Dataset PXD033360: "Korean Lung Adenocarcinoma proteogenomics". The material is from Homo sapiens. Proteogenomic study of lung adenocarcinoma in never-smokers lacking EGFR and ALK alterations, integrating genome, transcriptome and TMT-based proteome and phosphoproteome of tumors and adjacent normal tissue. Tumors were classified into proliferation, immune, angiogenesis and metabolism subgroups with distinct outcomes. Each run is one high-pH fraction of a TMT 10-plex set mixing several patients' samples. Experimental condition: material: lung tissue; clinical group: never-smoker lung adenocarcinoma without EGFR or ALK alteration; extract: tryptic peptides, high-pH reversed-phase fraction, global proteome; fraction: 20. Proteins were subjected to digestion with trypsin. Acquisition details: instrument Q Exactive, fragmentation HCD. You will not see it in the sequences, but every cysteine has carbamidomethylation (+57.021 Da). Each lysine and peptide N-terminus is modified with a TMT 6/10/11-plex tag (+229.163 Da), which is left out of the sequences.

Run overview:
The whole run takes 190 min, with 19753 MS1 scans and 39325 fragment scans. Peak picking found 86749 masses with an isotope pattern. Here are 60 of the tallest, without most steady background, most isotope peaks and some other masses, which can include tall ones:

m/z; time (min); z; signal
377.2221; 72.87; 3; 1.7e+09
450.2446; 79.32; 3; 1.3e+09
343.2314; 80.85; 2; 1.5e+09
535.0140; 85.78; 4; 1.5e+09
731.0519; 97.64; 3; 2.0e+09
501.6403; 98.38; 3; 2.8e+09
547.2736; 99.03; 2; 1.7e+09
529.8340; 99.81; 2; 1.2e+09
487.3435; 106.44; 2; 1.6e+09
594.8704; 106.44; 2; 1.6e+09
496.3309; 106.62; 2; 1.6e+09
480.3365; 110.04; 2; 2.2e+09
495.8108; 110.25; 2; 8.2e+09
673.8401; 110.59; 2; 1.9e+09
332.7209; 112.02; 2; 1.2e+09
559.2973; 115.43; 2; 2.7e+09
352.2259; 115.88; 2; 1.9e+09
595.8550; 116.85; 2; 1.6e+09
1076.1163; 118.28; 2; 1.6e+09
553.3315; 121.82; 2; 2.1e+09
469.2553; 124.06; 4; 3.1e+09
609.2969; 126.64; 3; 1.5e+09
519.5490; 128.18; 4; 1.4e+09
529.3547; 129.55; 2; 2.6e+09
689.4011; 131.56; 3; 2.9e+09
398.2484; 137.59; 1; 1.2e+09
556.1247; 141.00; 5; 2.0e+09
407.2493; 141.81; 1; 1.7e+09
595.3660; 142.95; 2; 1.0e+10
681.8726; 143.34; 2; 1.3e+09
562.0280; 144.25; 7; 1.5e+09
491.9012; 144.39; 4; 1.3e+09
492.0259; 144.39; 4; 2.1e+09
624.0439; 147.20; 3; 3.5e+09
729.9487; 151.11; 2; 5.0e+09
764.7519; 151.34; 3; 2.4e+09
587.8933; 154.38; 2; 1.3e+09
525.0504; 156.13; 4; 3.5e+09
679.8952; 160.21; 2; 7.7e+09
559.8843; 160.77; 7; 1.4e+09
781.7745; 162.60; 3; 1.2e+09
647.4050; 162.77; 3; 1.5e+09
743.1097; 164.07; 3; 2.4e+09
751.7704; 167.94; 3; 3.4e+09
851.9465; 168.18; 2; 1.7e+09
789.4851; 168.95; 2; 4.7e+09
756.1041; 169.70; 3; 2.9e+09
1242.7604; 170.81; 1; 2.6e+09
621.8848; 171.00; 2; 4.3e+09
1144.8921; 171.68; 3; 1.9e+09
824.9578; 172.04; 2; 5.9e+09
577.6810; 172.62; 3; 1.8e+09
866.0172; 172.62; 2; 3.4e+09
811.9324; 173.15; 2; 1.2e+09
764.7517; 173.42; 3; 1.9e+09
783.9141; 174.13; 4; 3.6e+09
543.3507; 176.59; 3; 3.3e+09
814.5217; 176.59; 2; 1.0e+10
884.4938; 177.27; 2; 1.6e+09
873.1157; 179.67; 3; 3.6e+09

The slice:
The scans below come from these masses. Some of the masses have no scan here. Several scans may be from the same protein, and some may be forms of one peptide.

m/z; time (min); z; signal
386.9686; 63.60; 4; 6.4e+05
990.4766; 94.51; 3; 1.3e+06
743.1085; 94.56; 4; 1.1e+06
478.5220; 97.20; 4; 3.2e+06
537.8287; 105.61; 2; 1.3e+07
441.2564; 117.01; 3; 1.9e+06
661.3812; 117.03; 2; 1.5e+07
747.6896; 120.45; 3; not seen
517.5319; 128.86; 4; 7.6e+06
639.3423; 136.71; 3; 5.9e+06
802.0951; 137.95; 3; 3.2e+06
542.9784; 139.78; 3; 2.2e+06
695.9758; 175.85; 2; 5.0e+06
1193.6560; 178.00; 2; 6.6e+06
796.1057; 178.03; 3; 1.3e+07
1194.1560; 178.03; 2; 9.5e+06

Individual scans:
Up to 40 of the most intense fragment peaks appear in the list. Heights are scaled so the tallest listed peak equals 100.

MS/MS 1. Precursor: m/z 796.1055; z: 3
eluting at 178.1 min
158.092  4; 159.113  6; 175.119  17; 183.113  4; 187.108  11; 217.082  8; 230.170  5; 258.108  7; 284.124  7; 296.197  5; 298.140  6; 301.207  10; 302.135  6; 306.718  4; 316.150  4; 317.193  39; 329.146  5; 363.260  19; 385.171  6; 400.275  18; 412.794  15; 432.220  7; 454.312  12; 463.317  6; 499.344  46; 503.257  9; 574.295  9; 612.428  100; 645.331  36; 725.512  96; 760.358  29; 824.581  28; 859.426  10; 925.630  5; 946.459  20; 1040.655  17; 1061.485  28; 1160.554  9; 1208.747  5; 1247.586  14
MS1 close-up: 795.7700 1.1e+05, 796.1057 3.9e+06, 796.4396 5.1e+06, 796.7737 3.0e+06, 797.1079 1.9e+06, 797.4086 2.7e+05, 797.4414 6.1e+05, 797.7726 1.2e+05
Assigned peaks: 175.119 y1 | 317.193 y3 | 432.220 y4 | 503.257 y5 | 574.295 y6 | 645.331 y7 | 760.358 y8 | 859.426 y9 | 946.459 y10 | 1061.485 y11 | 1160.554 y12 | 1247.586 y13 | 301.207 b1 | 400.275 b2 | 499.344 b3 | 612.428 b4 | 725.512 b5 | 824.581 b6 | 925.630 b7 | 1040.655 b8 | 158.092 y1-NH3 | 1208.747 b10-H2O | 159.113 int VS-CO | 187.108 int VS | 217.082 int TD | 258.108 int DAA | 284.124 int DVS-H2O | 298.140 int VTD-H2O | 302.135 int DVS | 316.150 int VTD | 329.146 int DAAA | 230.170 whole tag
Sequence: AVVILVTDVSVDSVDAAADAAR 0.99
From: von Willebrand factor (VWF, P04275)

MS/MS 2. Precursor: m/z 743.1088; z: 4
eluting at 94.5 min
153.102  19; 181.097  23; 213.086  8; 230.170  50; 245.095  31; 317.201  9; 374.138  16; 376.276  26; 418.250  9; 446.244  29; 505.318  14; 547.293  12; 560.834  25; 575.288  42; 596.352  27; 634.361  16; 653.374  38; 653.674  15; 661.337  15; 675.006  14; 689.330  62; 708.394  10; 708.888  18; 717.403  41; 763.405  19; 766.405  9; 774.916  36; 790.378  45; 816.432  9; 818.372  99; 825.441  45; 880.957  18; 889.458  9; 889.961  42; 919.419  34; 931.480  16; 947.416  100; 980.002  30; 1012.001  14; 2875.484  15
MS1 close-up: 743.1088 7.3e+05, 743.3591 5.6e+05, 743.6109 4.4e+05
Assigned peaks: 376.276 y1 | 505.318 y2 | 634.361 y3 | 763.405 y4 | 560.834 y5++ | 596.352 y6++ | 653.374 y7++ | 717.403 y8++ | 774.916 y9++ | 825.441 y10++ | 889.961 y11++ | 1012.001 y13++ | 675.006 y13+++ | 317.201 b1 | 446.244 b2 | 575.288 b3 | 689.330 b4 | 818.372 b5 | 947.416 b6 | 708.394 y8-H2O++ | 708.888 y8-NH3++ | 766.405 y9-NH3++ | 816.432 y10-H2O++ | 880.957 y11-H2O++ | 980.002 y13-CH4SO++ | 418.250 a2 | 547.293 a3 | 661.337 a4 | 790.378 a5 | 919.419 a6 | 245.095 int PM(+15.99) | 374.138 int EPM(+15.99) | 230.170 whole tag
Sequence: SEENEEPM(+15.99)ETDQNAKEEEK 0.99
From: Heat shock 70 kDa protein 4 (HSPA4, P34932)

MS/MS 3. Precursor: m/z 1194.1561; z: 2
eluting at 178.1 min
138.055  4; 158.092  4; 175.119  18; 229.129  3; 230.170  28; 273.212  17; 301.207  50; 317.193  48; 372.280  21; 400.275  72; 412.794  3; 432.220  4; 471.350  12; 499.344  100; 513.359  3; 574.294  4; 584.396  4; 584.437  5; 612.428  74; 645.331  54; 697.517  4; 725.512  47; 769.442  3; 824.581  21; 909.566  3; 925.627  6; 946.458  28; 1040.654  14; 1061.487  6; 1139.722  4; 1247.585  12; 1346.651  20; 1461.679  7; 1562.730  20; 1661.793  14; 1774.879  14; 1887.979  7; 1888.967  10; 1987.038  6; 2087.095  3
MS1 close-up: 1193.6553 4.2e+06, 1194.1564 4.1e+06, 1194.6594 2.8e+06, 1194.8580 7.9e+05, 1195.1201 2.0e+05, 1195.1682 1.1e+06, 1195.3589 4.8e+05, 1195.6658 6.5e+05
Assigned peaks: 175.119 y1 | 317.193 y3 | 432.220 y4 | 574.294 y6 | 645.331 y7 | 946.458 y10 | 1061.487 y11 | 1247.585 y13 | 1346.651 y14 | 1461.679 y15 | 1562.730 y16 | 1661.793 y17 | 1774.879 y18 | 1887.979 y19 | 1987.038 y20 | 301.207 b1 | 400.275 b2 | 499.344 b3 | 612.428 b4 | 725.512 b5 | 824.581 b6 | 925.627 b7 | 1040.654 b8 | 1139.722 b9 | 158.092 y1-NH3 | 229.129 y2-NH3 | 273.212 a1 | 372.280 a2 | 471.350 a3 | 584.437 a4 | 697.517 a5 | 230.170 whole tag | 1888.967 y19 isotope
Sequence: AVVILVTDVSVDSVDAAADAAR selected as M+1 0.99
From: von Willebrand factor (VWF, P04275)

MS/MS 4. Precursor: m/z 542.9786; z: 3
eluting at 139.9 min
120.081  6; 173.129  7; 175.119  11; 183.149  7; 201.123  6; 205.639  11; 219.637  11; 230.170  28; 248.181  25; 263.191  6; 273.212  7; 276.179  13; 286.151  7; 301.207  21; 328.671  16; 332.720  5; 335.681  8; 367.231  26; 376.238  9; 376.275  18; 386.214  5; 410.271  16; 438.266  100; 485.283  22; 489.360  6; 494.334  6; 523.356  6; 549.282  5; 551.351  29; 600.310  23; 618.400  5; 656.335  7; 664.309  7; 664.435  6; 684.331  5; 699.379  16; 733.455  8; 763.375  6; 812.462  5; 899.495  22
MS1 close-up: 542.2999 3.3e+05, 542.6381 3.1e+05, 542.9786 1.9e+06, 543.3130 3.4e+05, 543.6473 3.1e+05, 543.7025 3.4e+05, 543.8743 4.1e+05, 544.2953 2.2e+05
Assigned peaks: 175.119 y1 | 549.282 y4 | 664.309 y5 | 763.375 y6 | 301.207 b1 | 438.266 b2 | 219.637 b2++ | 551.351 b3 | 276.179 b3++ | 664.435 b4 | 332.720 b4++ | 376.238 b5++ | 286.151 y2-NH3 | 386.214 y3-CH4SO | 485.283 y4-CH4SO | 600.310 y5-CH4SO | 699.379 y6-CH4SO | 812.462 y7-CH4SO | 899.495 y8-CH4SO | 733.455 b5-H2O | 367.231 b5-H2O++ | 273.212 a1 | 410.271 a2 | 523.356 a3 | 173.129 int LS-CO | 201.123 int LS | 230.170 whole tag
Sequence: AHLLSLVDVM(+15.99)QR 0.99
From: von Willebrand factor (VWF, P04275)

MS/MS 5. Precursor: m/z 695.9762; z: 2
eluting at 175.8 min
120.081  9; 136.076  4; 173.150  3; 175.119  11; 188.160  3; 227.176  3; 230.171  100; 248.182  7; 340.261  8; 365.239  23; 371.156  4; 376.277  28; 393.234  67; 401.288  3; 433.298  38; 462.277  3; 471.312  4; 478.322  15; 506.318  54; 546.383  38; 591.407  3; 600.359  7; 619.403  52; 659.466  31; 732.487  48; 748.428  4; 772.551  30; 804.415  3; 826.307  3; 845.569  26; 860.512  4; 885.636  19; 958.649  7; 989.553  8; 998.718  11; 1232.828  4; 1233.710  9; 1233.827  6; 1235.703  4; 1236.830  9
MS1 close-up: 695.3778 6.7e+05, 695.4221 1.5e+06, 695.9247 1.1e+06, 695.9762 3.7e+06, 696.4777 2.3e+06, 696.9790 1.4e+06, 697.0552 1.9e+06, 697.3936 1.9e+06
Assigned peaks: 376.277 y1 | 433.298 y2 | 546.383 y3 | 659.466 y4 | 772.551 y5 | 885.636 y6 | 998.718 y7 | 393.234 b1 | 506.318 b2 | 619.403 b3 | 732.487 b4 | 845.569 b5 | 958.649 b6 | 365.239 a1 | 478.322 a2 | 591.407 a3 | 227.176 int II | 340.261 int IIL | 136.076 imm Y | 230.171 whole tag
Sequence: YIILLLGK 0.99
From: von Willebrand factor (VWF, P04275)

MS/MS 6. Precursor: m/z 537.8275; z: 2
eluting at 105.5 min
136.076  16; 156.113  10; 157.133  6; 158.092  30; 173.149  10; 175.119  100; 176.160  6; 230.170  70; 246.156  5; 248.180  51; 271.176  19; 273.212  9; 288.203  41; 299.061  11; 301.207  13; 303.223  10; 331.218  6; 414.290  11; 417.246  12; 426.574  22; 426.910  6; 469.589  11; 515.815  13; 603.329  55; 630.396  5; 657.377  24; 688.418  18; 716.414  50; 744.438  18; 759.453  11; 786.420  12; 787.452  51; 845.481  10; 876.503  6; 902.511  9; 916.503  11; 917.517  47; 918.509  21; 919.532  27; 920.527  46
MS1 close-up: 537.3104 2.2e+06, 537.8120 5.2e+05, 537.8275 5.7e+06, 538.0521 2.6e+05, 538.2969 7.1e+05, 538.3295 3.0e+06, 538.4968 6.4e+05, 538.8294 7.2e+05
Assigned peaks: 175.119 y1 | 288.203 y2 | 630.396 y6 | 744.438 y7 | 331.218 b1 | 603.329 b4 | 716.414 b5 | 787.452 b6 | 158.092 y1-NH3 | 271.176 y2-NH3 | 303.223 a1 | 688.418 a5 | 759.453 a6 | 230.170 whole tag
Sequence: TNTGLALR 0.99
From: von Willebrand factor (VWF, P04275)

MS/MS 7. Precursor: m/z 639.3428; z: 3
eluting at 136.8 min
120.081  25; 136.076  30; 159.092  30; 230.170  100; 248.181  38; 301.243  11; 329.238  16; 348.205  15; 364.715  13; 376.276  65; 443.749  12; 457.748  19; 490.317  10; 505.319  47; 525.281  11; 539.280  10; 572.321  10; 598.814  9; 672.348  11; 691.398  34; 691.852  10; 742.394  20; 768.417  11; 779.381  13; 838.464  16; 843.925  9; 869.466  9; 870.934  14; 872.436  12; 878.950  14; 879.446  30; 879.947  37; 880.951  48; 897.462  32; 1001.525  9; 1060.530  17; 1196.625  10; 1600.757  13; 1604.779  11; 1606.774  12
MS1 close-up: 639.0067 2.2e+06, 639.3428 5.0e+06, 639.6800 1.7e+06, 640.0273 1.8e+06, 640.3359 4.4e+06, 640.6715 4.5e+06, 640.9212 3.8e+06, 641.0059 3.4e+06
Assigned peaks: 376.276 y1 | 505.319 y2 | 691.398 y3 | 838.464 y4 | 1001.525 y5 | 672.348 y8++ | 329.238 b1 | 572.321 b3 | 364.715 b4++ | 457.748 b6++ | 539.280 b7++ | 768.417 b5-NH3 | 897.462 b6-NH3 | 1060.530 b7-NH3 | 301.243 a1 | 120.081 imm F | 136.076 imm Y | 159.092 imm W | 230.170 whole tag
Sequence: VNERGEYFWEK selected as M+1 0.99
From: von Willebrand factor (VWF, P04275)

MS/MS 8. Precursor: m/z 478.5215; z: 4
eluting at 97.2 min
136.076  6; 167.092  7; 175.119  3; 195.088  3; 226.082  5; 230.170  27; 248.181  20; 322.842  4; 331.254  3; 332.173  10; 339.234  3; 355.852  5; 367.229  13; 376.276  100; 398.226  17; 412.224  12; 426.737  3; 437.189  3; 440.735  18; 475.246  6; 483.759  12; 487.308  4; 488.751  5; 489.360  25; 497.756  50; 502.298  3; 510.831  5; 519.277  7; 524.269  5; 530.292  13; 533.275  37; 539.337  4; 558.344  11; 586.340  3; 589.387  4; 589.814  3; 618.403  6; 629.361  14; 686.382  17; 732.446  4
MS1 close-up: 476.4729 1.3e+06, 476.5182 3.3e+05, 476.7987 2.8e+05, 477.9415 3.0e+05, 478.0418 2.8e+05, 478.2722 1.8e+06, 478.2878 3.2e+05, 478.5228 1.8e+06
Assigned peaks: 376.276 y1 | 489.360 y2 | 618.403 y3 | 732.446 y4 | 367.229 b1 | 530.292 b2 | 629.361 b3 | 686.382 b4 | 412.224 b5++ | 440.735 b6++ | 497.756 b7++ | 332.173 b7+++ | 533.275 b8++ | 355.852 b8+++ | 589.814 b9++ | 488.751 b7-H2O++ | 524.269 b8-H2O++ | 339.234 a1 | 502.298 a2 | 167.092 int GH-CO | 195.088 int GH | 136.076 imm Y | 230.170 whole tag
Sequence: HYVGHGNAINELK selected as M+1 0.99
From: Polycomb protein EED (EED, O75530)

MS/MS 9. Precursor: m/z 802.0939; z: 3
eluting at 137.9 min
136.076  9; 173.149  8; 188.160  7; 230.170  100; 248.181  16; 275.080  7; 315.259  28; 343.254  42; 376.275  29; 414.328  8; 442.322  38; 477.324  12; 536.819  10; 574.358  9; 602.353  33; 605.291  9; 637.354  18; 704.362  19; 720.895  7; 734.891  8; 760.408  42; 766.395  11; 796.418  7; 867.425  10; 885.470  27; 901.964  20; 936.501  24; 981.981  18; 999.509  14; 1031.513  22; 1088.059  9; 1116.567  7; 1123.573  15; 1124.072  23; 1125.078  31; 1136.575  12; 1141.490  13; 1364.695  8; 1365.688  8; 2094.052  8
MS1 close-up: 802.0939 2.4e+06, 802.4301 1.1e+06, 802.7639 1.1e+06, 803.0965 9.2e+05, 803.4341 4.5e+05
Assigned peaks: 376.275 y1 | 477.324 y2 | 637.354 y3 | 766.395 y4 | 936.501 y6 | 1136.575 y8 | 760.408 y11++ | 901.964 y14++ | 981.981 y15++ | 1031.513 y16++ | 343.254 b1 | 442.322 b2 | 602.353 b3 | 885.470 b6 | 999.509 b7 | 734.891 b11++ | 315.259 a1 | 414.328 a2 | 574.358 a3 | 796.418 prec-NH3+++ | 230.170 whole tag
Sequence: LVCPADNLRAEGLECTK 0.99
From: von Willebrand factor (VWF, P04275)

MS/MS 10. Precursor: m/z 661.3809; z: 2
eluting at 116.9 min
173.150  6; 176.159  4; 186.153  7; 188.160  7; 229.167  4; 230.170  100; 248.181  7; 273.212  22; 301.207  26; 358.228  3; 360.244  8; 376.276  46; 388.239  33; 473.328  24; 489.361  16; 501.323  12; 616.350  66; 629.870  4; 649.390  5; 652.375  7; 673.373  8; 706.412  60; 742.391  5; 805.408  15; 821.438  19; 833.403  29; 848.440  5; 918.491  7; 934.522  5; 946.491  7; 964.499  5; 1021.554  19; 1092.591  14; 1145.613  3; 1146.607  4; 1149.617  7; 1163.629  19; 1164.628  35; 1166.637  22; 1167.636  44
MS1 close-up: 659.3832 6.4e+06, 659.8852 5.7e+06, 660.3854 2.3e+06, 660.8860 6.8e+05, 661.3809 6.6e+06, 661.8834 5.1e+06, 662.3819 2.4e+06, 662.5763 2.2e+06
Assigned peaks: 376.276 y1 | 489.361 y2 | 649.390 y3 | 706.412 y4 | 821.438 y5 | 934.522 y6 | 1021.554 y7 | 301.207 b1 | 388.239 b2 | 501.323 b3 | 616.350 b4 | 673.373 b5 | 833.403 b6 | 946.491 b7 | 273.212 a1 | 360.244 a2 | 473.328 a3 | 805.408 a6 | 918.491 a7 | 652.375 prec-H2O++ | 230.170 whole tag
Sequence: ASIDGCIK 0.99
From: Schlafen family member 5 (SLFN5, Q08AF3)

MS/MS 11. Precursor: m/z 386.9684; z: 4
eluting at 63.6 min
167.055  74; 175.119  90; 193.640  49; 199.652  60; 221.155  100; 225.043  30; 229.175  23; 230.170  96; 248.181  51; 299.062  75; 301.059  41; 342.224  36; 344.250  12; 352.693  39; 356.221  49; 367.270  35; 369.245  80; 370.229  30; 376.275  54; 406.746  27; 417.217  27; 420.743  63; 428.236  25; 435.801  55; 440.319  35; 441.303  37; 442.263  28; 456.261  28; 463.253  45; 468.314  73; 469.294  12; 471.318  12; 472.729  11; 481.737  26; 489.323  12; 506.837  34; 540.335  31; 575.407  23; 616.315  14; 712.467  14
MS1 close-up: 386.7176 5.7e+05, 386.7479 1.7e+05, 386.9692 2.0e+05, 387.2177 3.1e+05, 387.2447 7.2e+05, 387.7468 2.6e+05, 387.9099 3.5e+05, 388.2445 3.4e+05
Assigned peaks: 175.119 y1 | 352.693 y6++ | 417.217 y7++ | 481.737 y8++ | 193.640 b1++ | 356.221 b4++ | 420.743 b5++ | 456.261 b6++ | 428.236 y3-NH3 | 616.315 y5-NH3 | 472.729 y8-H2O++ | 468.314 b2-NH3 | 230.170 whole tag
Sequence: RVPEEASTNRR selected as M+1 0.99
From: Tumor suppressor candidate gene 1 protein (TUSC1, Q2TAM9)

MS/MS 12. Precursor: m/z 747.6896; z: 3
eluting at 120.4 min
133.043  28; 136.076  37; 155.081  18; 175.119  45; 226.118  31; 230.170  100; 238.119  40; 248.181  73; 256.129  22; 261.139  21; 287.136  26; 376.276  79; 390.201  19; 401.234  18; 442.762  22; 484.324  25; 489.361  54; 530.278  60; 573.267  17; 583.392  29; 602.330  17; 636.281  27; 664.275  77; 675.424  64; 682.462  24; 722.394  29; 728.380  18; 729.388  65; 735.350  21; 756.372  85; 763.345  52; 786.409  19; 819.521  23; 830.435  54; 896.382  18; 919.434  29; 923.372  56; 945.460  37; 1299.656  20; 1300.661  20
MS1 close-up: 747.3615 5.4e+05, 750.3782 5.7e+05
Assigned peaks: 376.276 y1 | 489.361 y2 | 675.424 y4 | 401.234 b2 | 530.278 b3 | 756.372 b5 | 919.434 b6 | 728.380 a5 | 136.076 imm Y | 230.170 whole tag | 729.388 a5 isotope
Sequence: GNEPEYEGDDTEGELK selected as M+1 0.90
From: Mitogen-activated protein kinase kinase kinase 4 (MAP3K4, Q9Y6R4)

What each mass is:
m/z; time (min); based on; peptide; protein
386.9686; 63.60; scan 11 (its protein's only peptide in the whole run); RVPEEASTNRR selected as M+1; TUSC1 (rests on one peptide)
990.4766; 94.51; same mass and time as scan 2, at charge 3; SEENEEPM(+15.99)ETDQNAKEEEK; HSPA4
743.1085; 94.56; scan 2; SEENEEPM(+15.99)ETDQNAKEEEK; HSPA4
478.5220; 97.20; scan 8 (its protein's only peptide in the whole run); HYVGHGNAINELK selected as M+1; EED (rests on one peptide)
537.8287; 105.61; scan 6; TNTGLALR; VWF
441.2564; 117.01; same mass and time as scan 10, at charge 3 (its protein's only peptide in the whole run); ASIDGCIK; SLFN5 (rests on one peptide)
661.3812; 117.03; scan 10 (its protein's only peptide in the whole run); ASIDGCIK; SLFN5 (rests on one peptide)
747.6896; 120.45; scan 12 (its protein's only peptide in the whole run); GNEPEYEGDDTEGELK selected as M+1; MAP3K4 (rests on one peptide)
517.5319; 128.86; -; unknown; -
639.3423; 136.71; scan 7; VNERGEYFWEK selected as M+1; VWF
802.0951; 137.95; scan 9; LVCPADNLRAEGLECTK; VWF
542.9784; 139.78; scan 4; AHLLSLVDVM(+15.99)QR; VWF
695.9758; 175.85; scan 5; YIILLLGK; VWF
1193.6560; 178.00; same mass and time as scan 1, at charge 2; AVVILVTDVSVDSVDAAADAAR; VWF
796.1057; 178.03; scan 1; AVVILVTDVSVDSVDAAADAAR; VWF
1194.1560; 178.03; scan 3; AVVILVTDVSVDSVDAAADAAR selected as M+1; VWF

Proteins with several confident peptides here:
- Scans 1, 3, 4, 5, 6, 7 and 9: 6 peptides of von Willebrand factor (VWF, P04275). These scans cover residues 774-790, 961-968, 1576-1583, 1752-1763, 1795-1816 and 2678-2688 of its 2813 residues.